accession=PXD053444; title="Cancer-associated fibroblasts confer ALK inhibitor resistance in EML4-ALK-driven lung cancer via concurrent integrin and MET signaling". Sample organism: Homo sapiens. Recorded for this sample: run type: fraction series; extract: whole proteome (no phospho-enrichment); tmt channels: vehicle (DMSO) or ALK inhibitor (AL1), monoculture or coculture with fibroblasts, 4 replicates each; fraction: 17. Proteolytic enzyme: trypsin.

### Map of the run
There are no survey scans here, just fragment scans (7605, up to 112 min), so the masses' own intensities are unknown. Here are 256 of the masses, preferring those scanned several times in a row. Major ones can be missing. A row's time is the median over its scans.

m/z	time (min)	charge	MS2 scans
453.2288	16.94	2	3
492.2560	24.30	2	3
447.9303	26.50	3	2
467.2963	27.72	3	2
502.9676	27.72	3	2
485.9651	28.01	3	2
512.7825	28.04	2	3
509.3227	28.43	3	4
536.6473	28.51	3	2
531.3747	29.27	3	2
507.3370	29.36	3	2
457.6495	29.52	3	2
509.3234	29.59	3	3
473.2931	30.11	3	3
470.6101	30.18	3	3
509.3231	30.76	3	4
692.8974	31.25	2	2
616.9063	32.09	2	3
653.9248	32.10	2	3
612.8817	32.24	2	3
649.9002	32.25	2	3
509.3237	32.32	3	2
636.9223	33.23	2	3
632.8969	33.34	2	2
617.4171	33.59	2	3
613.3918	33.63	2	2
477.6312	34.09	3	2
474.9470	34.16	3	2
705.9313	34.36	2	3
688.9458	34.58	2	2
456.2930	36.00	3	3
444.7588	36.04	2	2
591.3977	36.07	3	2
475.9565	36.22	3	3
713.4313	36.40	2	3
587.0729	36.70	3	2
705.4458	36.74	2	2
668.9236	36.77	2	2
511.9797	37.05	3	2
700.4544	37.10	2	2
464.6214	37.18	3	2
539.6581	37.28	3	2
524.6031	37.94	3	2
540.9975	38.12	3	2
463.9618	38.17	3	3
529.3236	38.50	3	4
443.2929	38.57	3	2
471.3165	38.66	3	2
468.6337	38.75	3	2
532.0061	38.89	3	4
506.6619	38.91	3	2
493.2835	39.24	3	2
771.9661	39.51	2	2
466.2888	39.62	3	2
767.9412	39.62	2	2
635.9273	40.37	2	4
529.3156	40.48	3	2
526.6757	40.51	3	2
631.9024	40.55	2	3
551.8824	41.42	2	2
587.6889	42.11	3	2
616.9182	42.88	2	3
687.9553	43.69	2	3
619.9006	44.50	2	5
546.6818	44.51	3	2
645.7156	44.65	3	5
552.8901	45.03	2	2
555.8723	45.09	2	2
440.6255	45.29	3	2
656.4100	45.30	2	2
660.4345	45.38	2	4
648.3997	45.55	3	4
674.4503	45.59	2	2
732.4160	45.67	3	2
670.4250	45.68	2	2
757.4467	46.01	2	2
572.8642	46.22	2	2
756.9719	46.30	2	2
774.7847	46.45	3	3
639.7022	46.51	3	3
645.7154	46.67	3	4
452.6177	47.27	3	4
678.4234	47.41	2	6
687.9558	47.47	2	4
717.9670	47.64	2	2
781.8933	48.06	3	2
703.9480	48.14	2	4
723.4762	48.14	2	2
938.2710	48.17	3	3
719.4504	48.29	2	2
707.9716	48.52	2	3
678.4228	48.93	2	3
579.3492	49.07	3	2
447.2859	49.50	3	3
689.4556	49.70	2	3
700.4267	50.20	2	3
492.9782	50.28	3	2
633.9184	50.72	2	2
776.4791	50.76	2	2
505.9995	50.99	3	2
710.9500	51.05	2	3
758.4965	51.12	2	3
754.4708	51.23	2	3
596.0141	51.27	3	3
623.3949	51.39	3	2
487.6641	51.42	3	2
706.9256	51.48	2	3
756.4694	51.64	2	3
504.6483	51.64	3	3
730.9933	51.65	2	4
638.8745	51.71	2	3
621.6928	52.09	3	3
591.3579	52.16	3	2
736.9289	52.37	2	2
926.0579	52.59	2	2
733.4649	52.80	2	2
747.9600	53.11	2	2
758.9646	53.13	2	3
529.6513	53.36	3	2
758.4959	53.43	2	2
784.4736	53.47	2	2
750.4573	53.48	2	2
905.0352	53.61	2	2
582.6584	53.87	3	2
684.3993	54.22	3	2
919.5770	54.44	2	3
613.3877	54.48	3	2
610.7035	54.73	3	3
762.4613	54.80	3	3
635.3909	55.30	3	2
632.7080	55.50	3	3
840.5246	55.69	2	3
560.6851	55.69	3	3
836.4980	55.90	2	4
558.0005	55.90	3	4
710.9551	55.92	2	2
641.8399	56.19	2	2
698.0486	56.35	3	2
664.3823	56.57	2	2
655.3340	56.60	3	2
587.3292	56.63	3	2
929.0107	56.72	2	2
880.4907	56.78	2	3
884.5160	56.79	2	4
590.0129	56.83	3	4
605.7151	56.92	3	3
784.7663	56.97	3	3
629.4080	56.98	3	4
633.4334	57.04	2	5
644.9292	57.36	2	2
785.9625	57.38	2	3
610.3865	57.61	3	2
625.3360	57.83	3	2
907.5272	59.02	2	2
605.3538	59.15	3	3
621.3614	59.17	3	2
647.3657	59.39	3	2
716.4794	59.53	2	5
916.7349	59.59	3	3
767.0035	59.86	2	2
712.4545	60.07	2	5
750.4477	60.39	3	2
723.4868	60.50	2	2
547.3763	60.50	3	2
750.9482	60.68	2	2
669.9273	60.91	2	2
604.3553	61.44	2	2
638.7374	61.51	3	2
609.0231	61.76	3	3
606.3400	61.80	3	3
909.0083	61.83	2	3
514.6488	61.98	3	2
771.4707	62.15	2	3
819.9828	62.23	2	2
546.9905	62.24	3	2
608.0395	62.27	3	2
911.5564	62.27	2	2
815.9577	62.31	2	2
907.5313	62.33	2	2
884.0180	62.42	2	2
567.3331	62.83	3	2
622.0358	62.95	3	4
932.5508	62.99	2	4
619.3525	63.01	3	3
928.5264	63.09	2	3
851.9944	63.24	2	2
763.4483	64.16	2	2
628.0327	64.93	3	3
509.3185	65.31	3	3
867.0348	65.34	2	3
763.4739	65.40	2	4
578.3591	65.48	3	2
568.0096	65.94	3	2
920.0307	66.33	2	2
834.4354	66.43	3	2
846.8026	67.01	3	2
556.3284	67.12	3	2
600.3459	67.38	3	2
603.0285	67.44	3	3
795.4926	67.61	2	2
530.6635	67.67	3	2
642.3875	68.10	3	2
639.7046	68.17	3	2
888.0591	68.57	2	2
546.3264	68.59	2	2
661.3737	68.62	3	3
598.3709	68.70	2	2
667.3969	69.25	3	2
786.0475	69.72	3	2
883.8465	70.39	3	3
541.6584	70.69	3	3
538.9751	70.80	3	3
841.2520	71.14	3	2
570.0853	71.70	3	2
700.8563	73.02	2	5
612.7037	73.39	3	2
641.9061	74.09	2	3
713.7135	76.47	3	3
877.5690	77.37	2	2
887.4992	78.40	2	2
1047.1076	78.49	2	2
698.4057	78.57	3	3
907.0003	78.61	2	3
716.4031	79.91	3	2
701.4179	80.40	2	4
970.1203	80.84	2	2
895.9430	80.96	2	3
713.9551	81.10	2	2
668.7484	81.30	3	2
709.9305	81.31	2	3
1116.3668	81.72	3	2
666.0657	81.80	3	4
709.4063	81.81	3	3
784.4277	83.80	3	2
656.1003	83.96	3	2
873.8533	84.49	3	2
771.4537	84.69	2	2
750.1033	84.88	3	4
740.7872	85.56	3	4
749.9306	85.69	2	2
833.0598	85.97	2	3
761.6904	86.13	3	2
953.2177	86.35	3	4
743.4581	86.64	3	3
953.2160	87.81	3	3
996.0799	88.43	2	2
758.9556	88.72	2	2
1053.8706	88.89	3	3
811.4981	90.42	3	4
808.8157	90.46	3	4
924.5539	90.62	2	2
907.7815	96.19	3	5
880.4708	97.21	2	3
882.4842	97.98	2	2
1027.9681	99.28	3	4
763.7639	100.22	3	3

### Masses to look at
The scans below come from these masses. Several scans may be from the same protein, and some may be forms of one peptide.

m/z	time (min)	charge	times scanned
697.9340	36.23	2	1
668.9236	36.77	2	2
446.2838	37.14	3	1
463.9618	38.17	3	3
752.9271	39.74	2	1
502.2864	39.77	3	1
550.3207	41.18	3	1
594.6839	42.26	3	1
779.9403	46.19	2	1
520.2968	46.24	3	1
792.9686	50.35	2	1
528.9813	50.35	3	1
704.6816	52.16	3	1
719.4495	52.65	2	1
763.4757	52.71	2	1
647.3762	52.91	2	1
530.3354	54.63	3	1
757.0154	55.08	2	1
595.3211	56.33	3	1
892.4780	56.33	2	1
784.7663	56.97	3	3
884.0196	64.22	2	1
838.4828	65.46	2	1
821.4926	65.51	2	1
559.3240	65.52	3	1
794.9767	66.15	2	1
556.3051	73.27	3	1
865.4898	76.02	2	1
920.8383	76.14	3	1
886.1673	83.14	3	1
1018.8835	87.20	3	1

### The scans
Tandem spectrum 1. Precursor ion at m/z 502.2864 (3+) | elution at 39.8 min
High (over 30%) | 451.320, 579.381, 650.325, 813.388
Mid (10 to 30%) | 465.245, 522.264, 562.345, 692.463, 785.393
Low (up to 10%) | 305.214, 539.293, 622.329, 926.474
Sequence: (tmtpro)-C(cam)GQYIQK(tmtpro) - secure, 99%
Source protein: Myoferlin (MYOF, Q9NZM1)
Peak assignments:
451.320: y1
579.381: y2
692.463: y3
465.245: b1
522.264: b2
650.325: b3
813.388: b4
926.474: b5
622.329: a3
785.393: a4
305.214: tag ion

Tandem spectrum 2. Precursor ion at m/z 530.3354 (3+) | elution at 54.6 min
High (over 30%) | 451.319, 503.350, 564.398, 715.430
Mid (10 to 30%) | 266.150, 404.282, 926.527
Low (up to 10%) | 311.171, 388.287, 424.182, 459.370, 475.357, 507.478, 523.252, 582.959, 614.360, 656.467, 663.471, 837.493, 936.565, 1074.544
Sequence: (tmtpro)-VVPDPNVIK(tmtpro) - secure, 99%
Source protein: ATP-dependent RNA helicase DDX19A (DDX19A, Q9NUU7) (or a close relative)
Peak assignments:
451.319: y1
564.398: y2
663.471: y3
404.282: b1
503.350: b2
715.430: b4
926.527: b6
475.357: a2
311.171: int(PNV)
424.182: int(PDPN)
523.252: int(PDPNV)

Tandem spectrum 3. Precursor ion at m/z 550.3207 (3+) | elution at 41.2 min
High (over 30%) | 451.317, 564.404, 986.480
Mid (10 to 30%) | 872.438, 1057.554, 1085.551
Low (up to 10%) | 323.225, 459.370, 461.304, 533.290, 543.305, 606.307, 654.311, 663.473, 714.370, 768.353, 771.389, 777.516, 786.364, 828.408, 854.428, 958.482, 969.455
Sequence: SLWRGNGTNVIK(tmtpro) - secure, 99%
Source protein: Mitochondrial adenyl nucleotide antiporter SLC25A24 (SLC25A24, Q6NUK1)
Peak assignments:
451.317: y1
564.404: y2
663.473: y3
777.516: y4
543.305: b4
714.370: b6
771.389: b7
872.438: b8
986.480: b9
1085.551: b10
854.428: b8-H2O
969.455: b9-NH3
958.482: a9
1057.554: a10

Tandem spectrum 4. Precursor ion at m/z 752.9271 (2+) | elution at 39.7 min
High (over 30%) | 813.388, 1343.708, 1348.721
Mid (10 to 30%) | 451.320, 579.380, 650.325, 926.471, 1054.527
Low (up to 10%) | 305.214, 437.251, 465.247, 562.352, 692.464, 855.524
Same neutral mass as scan 1, in a different charge state and at about the same time. The peaks in common include scan 1's b1, b3, b4, b5, y1, y2 and y3.
Sequence: (tmtpro)-C(cam)GQYIQK(tmtpro) - secure, 99%
Source protein: Myoferlin (MYOF, Q9NZM1)
Peak assignments:
451.320: y1
579.380: y2
692.464: y3
855.524: y4
465.247: b1
650.325: b3
813.388: b4
926.471: b5
1054.527: b6
562.352: y2-NH3
437.251: a1
305.214: tag ion

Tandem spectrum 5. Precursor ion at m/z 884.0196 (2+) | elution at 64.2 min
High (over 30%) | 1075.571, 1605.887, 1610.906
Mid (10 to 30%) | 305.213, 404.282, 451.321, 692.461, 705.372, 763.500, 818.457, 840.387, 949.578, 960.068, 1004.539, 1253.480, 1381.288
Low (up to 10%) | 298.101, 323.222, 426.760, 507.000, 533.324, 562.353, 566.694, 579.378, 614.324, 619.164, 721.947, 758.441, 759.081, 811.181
Sequence: (tmtpro)-VEGDIWALQK(tmtpro) - secure, 99%
Source protein: Large ribosomal subunit protein mL49 (MRPL49, Q13405)
Peak assignments:
451.321: y1
579.378: y2
692.461: y3
763.500: y4
949.578: y5
404.282: b1
533.324: b2
705.372: b4
818.457: b5
1004.539: b6
1075.571: b7
562.353: a3
305.213: tag ion

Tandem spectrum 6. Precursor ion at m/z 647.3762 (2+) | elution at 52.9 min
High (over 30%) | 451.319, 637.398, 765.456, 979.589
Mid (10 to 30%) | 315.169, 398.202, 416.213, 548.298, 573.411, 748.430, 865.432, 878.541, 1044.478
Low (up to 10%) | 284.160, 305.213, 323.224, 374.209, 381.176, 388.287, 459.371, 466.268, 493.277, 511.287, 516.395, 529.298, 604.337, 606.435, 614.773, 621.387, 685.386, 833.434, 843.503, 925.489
Sequence: NSLTLQWK(tmtpro) - secure, 99%
Source protein: Fibronectin type-III domain-containing protein 3A (FNDC3A, Q9Y2H6)
Peak assignments:
451.319: y1
637.398: y2
765.456: y3
878.541: y4
979.589: y5
315.169: b3
416.213: b4
529.298: b5
748.430: y3-NH3
398.202: b4-H2O
511.287: b5-H2O
305.213: tag ion

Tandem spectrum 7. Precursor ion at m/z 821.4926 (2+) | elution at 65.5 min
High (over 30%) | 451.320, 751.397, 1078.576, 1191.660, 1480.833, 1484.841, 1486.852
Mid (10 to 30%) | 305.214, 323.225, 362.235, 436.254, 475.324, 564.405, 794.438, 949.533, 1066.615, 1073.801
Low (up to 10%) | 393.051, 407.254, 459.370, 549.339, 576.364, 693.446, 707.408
Sequence: (tmtpro)-GITMLEEIK(tmtpro) - secure, 99%
Source protein: Platelet-derived growth factor receptor alpha (PDGFRA, P16234)
Peak assignments:
451.320: y1
564.405: y2
693.446: y3
1066.615: y6
362.235: b1
475.324: b2
576.364: b3
707.408: b4
949.533: b6
1078.576: b7
1191.660: b8
305.214: tag ion

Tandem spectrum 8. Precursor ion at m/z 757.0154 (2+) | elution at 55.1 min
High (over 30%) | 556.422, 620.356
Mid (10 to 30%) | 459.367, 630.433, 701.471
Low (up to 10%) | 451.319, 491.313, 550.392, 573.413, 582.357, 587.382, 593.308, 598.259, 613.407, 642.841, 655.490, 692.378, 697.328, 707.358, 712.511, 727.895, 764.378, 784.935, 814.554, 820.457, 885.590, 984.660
Sequence: no reliable match

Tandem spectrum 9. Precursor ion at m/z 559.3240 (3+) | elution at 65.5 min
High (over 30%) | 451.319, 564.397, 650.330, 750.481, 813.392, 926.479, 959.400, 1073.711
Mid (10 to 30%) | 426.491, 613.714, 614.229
Sequence: (tmtpro)-TEDYLWLK(tmtpro) - secure, 99%
Source protein: Nuclear pore complex protein Nup93 (NUP93, Q8N1F7)
Peak assignments:
451.319: y1
564.397: y2
750.481: y3
650.330: b3
813.392: b4
926.479: b5

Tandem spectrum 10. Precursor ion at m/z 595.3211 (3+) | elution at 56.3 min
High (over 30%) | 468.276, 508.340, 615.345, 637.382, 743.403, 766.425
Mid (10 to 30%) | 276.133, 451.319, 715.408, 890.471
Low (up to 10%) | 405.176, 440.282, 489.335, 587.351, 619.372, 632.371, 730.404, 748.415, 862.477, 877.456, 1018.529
Sequence: (tmtpro)-YFQFQEEGK(tmtpro) - secure, 99%
Source protein: Actin-related protein 2/3 complex subunit 2 (ARPC2, O15144)
Peak assignments:
451.319: y1
508.340: y2
637.382: y3
766.425: y4
468.276: b1
615.345: b2
743.403: b3
890.471: b4
1018.529: b5
619.372: y3-H2O
748.415: y4-H2O
877.456: y5-NH3
440.282: a1
587.351: a2
715.408: a3
862.477: a4
276.133: int(FQ)
405.176: int(FQE)

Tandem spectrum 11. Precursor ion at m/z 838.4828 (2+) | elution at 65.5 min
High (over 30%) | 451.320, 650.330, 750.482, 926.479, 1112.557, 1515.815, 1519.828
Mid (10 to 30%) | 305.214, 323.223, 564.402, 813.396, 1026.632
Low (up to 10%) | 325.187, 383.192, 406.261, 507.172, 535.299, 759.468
The same neutral mass as scan 9, in a different charge state and at about the same time. The peaks in common include that scan's b3, b4, b5, y1, y2 and y3.
Sequence: (tmtpro)-TEDYLWLK(tmtpro) - secure, 99%
Source protein: Nuclear pore complex protein Nup93 (NUP93, Q8N1F7)
Peak assignments:
451.320: y1
564.402: y2
750.482: y3
1026.632: y5
406.261: b1
535.299: b2
650.330: b3
813.396: b4
926.479: b5
1112.557: b6
305.214: tag ion

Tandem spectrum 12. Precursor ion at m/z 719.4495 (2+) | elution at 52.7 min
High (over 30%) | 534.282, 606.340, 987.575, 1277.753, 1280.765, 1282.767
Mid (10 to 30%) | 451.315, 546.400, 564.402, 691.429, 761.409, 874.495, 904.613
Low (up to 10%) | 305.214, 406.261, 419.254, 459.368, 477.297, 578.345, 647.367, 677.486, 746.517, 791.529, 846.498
Sequence: (tmtpro)-NDINILK(tmtpro) - secure, 99%
Source protein: Golgi apparatus protein 1 (GLG1, Q92896)
Peak assignments:
451.315: y1
564.402: y2
677.486: y3
791.529: y4
904.613: y5
419.254: b1
534.282: b2
647.367: b3
761.409: b4
874.495: b5
987.575: b6
846.498: a5
305.214: tag ion

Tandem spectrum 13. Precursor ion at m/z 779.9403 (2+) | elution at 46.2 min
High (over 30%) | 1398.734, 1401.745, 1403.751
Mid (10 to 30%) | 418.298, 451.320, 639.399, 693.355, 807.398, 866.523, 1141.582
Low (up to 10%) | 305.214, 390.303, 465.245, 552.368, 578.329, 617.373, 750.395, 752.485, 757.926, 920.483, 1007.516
Sequence: (tmtpro)-LC(cam)DNLSTK(tmtpro) - secure, 99%
Source protein: Vitamin D-binding protein (GC, Q3MHN5, Bos taurus), a common contaminant
Peak assignments:
451.320: y1
552.368: y2
639.399: y3
752.485: y4
866.523: y5
1141.582: y7
418.298: b1
578.329: b2
693.355: b3
807.398: b4
920.483: b5
1007.516: b6
390.303: a1
305.214: tag ion

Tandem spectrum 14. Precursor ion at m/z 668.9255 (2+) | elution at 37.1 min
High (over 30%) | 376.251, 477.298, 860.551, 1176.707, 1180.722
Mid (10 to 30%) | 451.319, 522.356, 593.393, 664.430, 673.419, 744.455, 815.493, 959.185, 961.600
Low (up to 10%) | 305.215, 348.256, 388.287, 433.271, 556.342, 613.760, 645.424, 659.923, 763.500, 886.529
Sequence: (tmtpro)-ATPVAAAK(tmtpro) - secure, 99%
Source protein: Microtubule-associated protein 1S (MAP1S, Q66K74)
Peak assignments:
451.319: y1
522.356: y2
593.393: y3
664.430: y4
763.500: y5
860.551: y6
961.600: y7
376.251: b1
477.298: b2
673.419: b4
744.455: b5
815.493: b6
886.529: b7
556.342: b3-H2O
348.256: a1
645.424: a4
659.923: parent-H2O++
305.215: tag ion

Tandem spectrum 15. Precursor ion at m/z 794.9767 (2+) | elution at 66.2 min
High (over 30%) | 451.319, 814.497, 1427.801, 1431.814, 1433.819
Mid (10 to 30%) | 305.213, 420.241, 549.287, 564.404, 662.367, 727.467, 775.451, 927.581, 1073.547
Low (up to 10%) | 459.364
Sequence: (tmtpro)-DELLSYIK(tmtpro) - secure, 99%
Source protein: CCA tRNA nucleotidyltransferase 1, mitochondrial (TRNT1, Q96Q11)
Peak assignments:
451.319: y1
564.404: y2
727.467: y3
814.497: y4
927.581: y5
420.241: b1
549.287: b2
662.367: b3
775.451: b4
305.213: tag ion

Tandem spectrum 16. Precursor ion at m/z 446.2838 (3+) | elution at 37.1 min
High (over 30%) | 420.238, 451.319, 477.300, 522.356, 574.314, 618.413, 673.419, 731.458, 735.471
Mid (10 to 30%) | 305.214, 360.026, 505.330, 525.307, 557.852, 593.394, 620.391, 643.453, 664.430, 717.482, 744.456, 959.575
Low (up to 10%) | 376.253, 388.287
Same neutral mass as scan 14, in a different charge state and at about the same time. The peaks in common include scan 14's b1, b2, b4, b5, y1, y2, y3 and y4.
Sequence: (tmtpro)-ATPVAAAK(tmtpro) - probable, 90%
Source protein: Microtubule-associated protein 1S (MAP1S, Q66K74)
Peak assignments:
451.319: y1
522.356: y2
593.394: y3
664.430: y4
376.253: b1
477.300: b2
673.419: b4
744.456: b5
505.330: y2-NH3
305.214: tag ion

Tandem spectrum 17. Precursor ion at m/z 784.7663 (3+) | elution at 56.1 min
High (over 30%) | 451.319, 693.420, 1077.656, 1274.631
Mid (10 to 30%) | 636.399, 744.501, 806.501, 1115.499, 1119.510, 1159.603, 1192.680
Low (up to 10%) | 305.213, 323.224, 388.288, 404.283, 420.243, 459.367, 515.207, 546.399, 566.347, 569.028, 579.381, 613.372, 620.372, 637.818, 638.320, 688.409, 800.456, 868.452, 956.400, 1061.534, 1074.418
Sequence: (tmtpro)-DRSSFYVN(deam)GLTLGGQK(tmtpro) as its M+1 isotope - probable, 90%
Source protein: Profilin-1 (PFN1, P07737)
Peak assignments:
451.319: y1
579.381: y2
636.399: y3
693.420: y4
806.501: y5
1077.656: y8
1192.680: y9
420.243: b1
1159.603: b7
1274.631: b8
637.818: b8++
305.213: tag ion
638.320: b8++ M+1

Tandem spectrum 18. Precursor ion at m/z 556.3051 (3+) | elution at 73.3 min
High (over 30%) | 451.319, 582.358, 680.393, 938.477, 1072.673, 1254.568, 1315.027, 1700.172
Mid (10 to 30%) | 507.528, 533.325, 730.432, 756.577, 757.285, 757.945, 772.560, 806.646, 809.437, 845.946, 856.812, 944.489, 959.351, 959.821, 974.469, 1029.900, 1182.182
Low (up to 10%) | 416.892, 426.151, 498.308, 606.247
Sequence: (tmtpro)-LDFEEFMK(tmtpro) - secure, 99%
Source protein: Mitochondrial adenyl nucleotide antiporter SLC25A24 (SLC25A24, Q6NUK1)
Peak assignments:
451.319: y1
582.358: y2
533.325: b2
680.393: b3
809.437: b4
938.477: b5

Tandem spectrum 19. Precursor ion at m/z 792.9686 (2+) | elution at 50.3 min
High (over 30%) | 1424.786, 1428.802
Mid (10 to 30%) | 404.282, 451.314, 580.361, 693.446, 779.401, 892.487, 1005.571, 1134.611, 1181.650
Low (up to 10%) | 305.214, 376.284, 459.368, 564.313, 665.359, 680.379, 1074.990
Sequence: (tmtpro)-VC(cam)TNIIEK(tmtpro) - secure, 99%
Source protein: Myoferlin (MYOF, Q9NZM1)
Peak assignments:
580.361: y2
693.446: y3
1181.650: y7
404.282: b1
564.313: b2
665.359: b3
779.401: b4
892.487: b5
1005.571: b6
1134.611: b7
376.284: a1
305.214: tag ion

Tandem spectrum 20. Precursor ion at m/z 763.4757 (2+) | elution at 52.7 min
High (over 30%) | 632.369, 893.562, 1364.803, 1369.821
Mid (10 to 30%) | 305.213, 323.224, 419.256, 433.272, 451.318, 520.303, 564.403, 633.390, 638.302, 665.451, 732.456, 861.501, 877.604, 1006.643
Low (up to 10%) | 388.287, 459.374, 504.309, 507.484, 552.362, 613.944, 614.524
Sequence: (tmtpro)-NTIVETLK(tmtpro) - secure, 99%
Source protein: Thyroid receptor-interacting protein 11 (TRIP11, Q15643)
Peak assignments:
451.318: y1
564.403: y2
665.451: y3
893.562: y5
1006.643: y6
419.256: b1
520.303: b2
633.390: b3
732.456: b4
861.501: b5
305.213: tag ion

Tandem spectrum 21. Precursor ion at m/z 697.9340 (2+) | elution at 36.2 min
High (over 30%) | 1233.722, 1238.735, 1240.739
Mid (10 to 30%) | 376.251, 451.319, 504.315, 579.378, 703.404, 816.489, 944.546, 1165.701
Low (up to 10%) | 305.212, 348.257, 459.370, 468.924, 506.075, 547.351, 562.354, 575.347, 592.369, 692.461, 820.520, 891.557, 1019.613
Sequence: (tmtpro)-AQAQLQK(tmtpro) - secure, 99%
Source protein: Clathrin heavy chain 2 (CLTCL1, P53675) (or a close relative)
Peak assignments:
451.319: y1
579.378: y2
692.461: y3
820.520: y4
891.557: y5
1019.613: y6
376.251: b1
575.347: b3
703.404: b4
816.489: b5
944.546: b6
562.354: y2-NH3
348.257: a1
547.351: a3
305.212: tag ion

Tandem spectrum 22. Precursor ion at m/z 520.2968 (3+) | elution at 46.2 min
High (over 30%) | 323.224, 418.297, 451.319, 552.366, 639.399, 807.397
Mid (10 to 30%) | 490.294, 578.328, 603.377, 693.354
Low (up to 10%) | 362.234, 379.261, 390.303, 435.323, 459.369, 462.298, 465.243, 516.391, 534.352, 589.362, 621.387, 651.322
Same neutral mass as scan 13, at another charge and at about the same time. Shared peaks include scan 13's b1, b2, b3, b4, y1, y2 and y3.
Sequence: (tmtpro)-LC(cam)DNLSTK(tmtpro) - secure, 99%
Source protein: Vitamin D-binding protein (GC, Q3MHN5, Bos taurus), a common contaminant
Peak assignments:
451.319: y1
552.366: y2
639.399: y3
418.297: b1
578.328: b2
693.354: b3
807.397: b4
534.352: y2-H2O
621.387: y3-H2O
390.303: a1

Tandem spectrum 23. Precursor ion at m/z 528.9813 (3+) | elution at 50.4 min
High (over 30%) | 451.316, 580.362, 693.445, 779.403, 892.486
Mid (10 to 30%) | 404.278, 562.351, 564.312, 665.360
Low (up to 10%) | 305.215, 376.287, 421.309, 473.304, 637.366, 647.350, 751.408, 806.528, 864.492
The same neutral mass as scan 19, in a different charge state and at about the same time. Shared peaks include that scan's b1, b2, b3, b4, b5, y2 and y3.
Sequence: (tmtpro)-VC(cam)TNIIEK(tmtpro) - secure, 99%
Source protein: Myoferlin (MYOF, Q9NZM1)
Peak assignments:
451.316: y1
580.362: y2
693.445: y3
806.528: y4
404.278: b1
564.312: b2
665.360: b3
779.403: b4
892.486: b5
562.351: y2-H2O
647.350: b3-H2O
376.287: a1
637.366: a3
751.408: a4
864.492: a5
305.215: tag ion

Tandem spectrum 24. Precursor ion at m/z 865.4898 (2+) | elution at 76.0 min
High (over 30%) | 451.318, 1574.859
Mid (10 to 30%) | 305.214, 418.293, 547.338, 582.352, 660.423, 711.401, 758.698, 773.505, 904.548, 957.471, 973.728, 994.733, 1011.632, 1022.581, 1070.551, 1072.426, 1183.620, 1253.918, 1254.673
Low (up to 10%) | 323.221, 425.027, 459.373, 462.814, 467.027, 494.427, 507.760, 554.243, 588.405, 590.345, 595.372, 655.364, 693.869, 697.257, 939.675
Sequence: (tmtpro)-LELIMDEMK(tmtpro) - secure, 99%
Source protein: Pumilio homolog 3 (PUM3, Q15397)
Peak assignments:
451.318: y1
582.352: y2
711.401: y3
957.471: y5
1070.551: y6
418.293: b1
547.338: b2
660.423: b3
773.505: b4
904.548: b5
305.214: tag ion

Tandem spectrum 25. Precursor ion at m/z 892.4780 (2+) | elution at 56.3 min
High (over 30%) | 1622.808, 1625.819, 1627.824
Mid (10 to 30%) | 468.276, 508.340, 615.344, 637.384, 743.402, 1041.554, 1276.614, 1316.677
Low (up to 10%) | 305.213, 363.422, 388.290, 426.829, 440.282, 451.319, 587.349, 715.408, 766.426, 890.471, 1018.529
Same neutral mass as scan 10, at another charge and at about the same time. Shared peaks include scan 10's b2, b3, b4, b5, y1, y2, y3 and y4.
Sequence: (tmtpro)-YFQFQEEGK(tmtpro) - secure, 99%
Source protein: Actin-related protein 2/3 complex subunit 2 (ARPC2, O15144)
Peak assignments:
451.319: y1
508.340: y2
637.384: y3
766.426: y4
1041.554: y6
1316.677: y8
468.276: b1
615.344: b2
743.402: b3
890.471: b4
1018.529: b5
1276.614: b7
440.282: a1
587.349: a2
715.408: a3
305.213: tag ion

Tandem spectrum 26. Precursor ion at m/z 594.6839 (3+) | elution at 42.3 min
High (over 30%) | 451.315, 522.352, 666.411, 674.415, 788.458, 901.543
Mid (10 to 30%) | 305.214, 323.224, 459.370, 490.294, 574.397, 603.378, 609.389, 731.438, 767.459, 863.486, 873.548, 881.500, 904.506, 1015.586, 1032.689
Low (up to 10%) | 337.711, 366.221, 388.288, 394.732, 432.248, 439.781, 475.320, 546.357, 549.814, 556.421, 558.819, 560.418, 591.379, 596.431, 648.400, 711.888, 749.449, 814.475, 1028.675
Sequence: (tmtpro)-GQIAGGINTGSAK(tmtpro) - secure, 99%
Source protein: Fibronectin type-III domain-containing protein 3A (FNDC3A, Q9Y2H6)
Peak assignments:
451.315: y1
522.352: y2
609.389: y3
666.411: y4
767.459: y5
881.500: y6
490.294: b2
603.378: b3
674.415: b4
731.438: b5
788.458: b6
901.543: b7
1015.586: b8
591.379: y3-H2O
648.400: y4-H2O
749.449: y5-H2O
863.486: y6-H2O
432.248: y6-H2O++
873.548: a7
305.214: tag ion

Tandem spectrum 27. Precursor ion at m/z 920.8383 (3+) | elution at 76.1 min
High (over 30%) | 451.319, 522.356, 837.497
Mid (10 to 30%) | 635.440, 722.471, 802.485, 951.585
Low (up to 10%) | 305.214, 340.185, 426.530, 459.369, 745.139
Sequence: (tmtpro)-ARQAAPC(cam)VLFFDELDSIAK(tmtpro) as its M+1 isotope - probable, 90%
Source protein: Transitional endoplasmic reticulum ATPase (VCP, P55072)
Peak assignments:
451.319: y1
522.356: y2
635.440: y3
722.471: y4
837.497: y5
802.485: b5
305.214: tag ion

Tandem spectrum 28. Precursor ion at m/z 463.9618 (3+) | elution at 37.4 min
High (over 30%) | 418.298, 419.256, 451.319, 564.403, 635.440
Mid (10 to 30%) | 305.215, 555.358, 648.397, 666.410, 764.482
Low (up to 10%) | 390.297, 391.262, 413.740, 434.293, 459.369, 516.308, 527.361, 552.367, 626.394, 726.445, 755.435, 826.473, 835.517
Sequence: (tmtpro)-LHAEAIK(tmtpro) - secure, 99%
Source protein: Large ribosomal subunit protein mL40 (MRPL40, Q9NQ50)
Peak assignments:
451.319: y1
564.403: y2
635.440: y3
764.482: y4
835.517: y5
418.298: b1
555.358: b2
626.394: b3
755.435: b4
826.473: b5
413.740: b5++
434.293: y1-NH3
527.361: a2
305.215: tag ion

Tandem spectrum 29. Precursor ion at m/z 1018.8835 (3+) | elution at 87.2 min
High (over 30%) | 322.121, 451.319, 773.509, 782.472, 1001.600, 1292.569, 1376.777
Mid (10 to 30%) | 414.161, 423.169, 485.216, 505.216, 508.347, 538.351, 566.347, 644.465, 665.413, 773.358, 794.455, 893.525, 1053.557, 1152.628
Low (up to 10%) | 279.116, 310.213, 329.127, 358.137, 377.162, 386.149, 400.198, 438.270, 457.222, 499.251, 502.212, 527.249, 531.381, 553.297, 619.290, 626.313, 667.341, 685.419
Sequence: (tmtpro)-LLLEPMFEVPNSDIVC(cam)VEVDK(tmtpro) - secure, 99%
Source protein: ATP-dependent clpX-like chaperone, mitochondrial (CLPX, O76031)
Peak assignments:
451.319: y1
566.347: y2
665.413: y3
794.455: y4
893.525: y5
1053.557: y6
1152.628: y7
531.381: b2
644.465: b3
773.509: b4
1001.600: b6
1376.777: b9
279.116: int(MF)
414.161: int(PNSD)
626.313: int(PNSDIV)

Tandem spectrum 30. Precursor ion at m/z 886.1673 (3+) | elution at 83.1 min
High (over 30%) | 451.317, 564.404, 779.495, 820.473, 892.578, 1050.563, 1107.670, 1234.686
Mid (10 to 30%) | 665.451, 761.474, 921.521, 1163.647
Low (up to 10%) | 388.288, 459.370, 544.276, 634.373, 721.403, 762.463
Sequence: (tmtpro)-TLDSVTELASEVSQLNTIK(tmtpro) - secure, 99%
Source protein: Thyroid receptor-interacting protein 11 (TRIP11, Q15643)
Peak assignments:
451.317: y1
564.404: y2
665.451: y3
779.495: y4
892.578: y5
1107.670: y7
634.373: b3
721.403: b4
820.473: b5
921.521: b6
1050.563: b7
1163.647: b8
1234.686: b9
762.463: y4-NH3

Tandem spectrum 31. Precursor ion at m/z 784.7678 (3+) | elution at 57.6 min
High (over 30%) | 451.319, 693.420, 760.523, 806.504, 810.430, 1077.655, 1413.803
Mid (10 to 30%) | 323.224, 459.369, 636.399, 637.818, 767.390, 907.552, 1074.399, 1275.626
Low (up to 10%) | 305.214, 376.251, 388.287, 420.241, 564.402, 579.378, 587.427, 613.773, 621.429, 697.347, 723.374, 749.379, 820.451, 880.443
Sequence: (tmtpro)-DRSSFYVN(deam)GLTLGGQK(tmtpro) as its M+1 isotope - probable, 90%
Source protein: Profilin-1 (PFN1, P07737)
Peak assignments:
451.319: y1
579.378: y2
636.399: y3
693.420: y4
806.504: y5
907.552: y6
1077.655: y8
420.241: b1
637.818: b8++
880.443: b5-NH3
305.214: tag ion

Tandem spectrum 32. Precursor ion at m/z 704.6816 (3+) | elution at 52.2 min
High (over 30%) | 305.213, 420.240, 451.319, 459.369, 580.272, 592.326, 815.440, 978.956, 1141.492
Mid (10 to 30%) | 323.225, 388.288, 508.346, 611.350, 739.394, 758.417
Sequence: (tmtpro)-DC(cam)PWYDRGFC(cam)K(tmtpro) - secure, 99%
Source protein: Cleavage and polyadenylation specificity factor subunit 4 (CPSF4, O95639)
Peak assignments:
451.319: y1
611.350: y2
758.417: y3
815.440: y4
420.240: b1
580.272: b2
1141.492: b6
305.213: tag ion

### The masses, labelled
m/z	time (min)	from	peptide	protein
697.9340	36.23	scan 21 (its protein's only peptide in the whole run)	(tmtpro)-AQAQLQK(tmtpro)	CLTCL1 (or a close relative) (rests on one peptide)
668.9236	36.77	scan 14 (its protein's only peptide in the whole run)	(tmtpro)-ATPVAAAK(tmtpro)	MAP1S (rests on one peptide)
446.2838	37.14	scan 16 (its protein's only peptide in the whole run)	(tmtpro)-ATPVAAAK(tmtpro)	MAP1S (rests on one peptide)
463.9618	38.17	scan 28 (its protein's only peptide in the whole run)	(tmtpro)-LHAEAIK(tmtpro)	MRPL40 (rests on one peptide)
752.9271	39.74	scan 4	(tmtpro)-C(cam)GQYIQK(tmtpro)	MYOF
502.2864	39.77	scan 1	(tmtpro)-C(cam)GQYIQK(tmtpro)	MYOF
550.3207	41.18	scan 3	SLWRGNGTNVIK(tmtpro)	SLC25A24
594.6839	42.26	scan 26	(tmtpro)-GQIAGGINTGSAK(tmtpro)	FNDC3A
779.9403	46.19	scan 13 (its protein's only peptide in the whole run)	(tmtpro)-LC(cam)DNLSTK(tmtpro)	GC of Bos taurus, a contaminant (rests on one peptide)
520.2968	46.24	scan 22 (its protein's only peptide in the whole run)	(tmtpro)-LC(cam)DNLSTK(tmtpro)	GC of Bos taurus, a contaminant (rests on one peptide)
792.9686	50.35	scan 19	(tmtpro)-VC(cam)TNIIEK(tmtpro)	MYOF
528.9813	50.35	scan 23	(tmtpro)-VC(cam)TNIIEK(tmtpro)	MYOF
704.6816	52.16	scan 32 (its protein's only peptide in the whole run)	(tmtpro)-DC(cam)PWYDRGFC(cam)K(tmtpro)	CPSF4 (rests on one peptide)
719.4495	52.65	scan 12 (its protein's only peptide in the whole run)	(tmtpro)-NDINILK(tmtpro)	GLG1 (rests on one peptide)
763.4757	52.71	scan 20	(tmtpro)-NTIVETLK(tmtpro)	TRIP11
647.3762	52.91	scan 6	NSLTLQWK(tmtpro)	FNDC3A
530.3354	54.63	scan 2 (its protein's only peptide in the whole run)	(tmtpro)-VVPDPNVIK(tmtpro)	DDX19A (or a close relative) (rests on one peptide)
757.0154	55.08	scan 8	unassigned	-
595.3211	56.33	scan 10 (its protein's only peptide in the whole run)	(tmtpro)-YFQFQEEGK(tmtpro)	ARPC2 (rests on one peptide)
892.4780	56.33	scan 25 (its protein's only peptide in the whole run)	(tmtpro)-YFQFQEEGK(tmtpro)	ARPC2 (rests on one peptide)
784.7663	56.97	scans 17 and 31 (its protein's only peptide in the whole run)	(tmtpro)-DRSSFYVN(deam)GLTLGGQK(tmtpro) as its M+1 isotope	PFN1 (rests on one peptide)
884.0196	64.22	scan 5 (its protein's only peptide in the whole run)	(tmtpro)-VEGDIWALQK(tmtpro)	MRPL49 (rests on one peptide)
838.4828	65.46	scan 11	(tmtpro)-TEDYLWLK(tmtpro)	NUP93
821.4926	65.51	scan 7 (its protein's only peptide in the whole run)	(tmtpro)-GITMLEEIK(tmtpro)	PDGFRA (rests on one peptide)
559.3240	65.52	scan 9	(tmtpro)-TEDYLWLK(tmtpro)	NUP93
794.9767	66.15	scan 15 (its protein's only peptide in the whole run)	(tmtpro)-DELLSYIK(tmtpro)	TRNT1 (rests on one peptide)
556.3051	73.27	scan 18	(tmtpro)-LDFEEFMK(tmtpro)	SLC25A24
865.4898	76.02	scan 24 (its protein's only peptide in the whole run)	(tmtpro)-LELIMDEMK(tmtpro)	PUM3 (rests on one peptide)
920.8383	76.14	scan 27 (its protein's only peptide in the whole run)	(tmtpro)-ARQAAPC(cam)VLFFDELDSIAK(tmtpro) as its M+1 isotope	VCP (rests on one peptide)
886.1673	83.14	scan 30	(tmtpro)-TLDSVTELASEVSQLNTIK(tmtpro)	TRIP11
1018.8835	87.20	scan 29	(tmtpro)-LLLEPMFEVPNSDIVC(cam)VEVDK(tmtpro)	CLPX

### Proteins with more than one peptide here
- Scans 1, 4, 19 and 23: 2 peptides of Myoferlin (MYOF, Q9NZM1). These scans cover residues 408-415 and 1467-1473 of its 2061 residues.
- Scans 3 and 18: 2 peptides of Mitochondrial adenyl nucleotide antiporter SLC25A24 (SLC25A24, Q6NUK1). These scans cover residues 75-82 and 249-260 of its 477 residues.
- Scans 6 and 26: 2 peptides of Fibronectin type-III domain-containing protein 3A (FNDC3A, Q9Y2H6). These scans cover residues 224-236 and 385-392 of its 1198 residues.
- Scans 20 and 30: 2 peptides of Thyroid receptor-interacting protein 11 (TRIP11, Q15643). These scans cover residues 708-715 and 887-905 of its 1979 residues.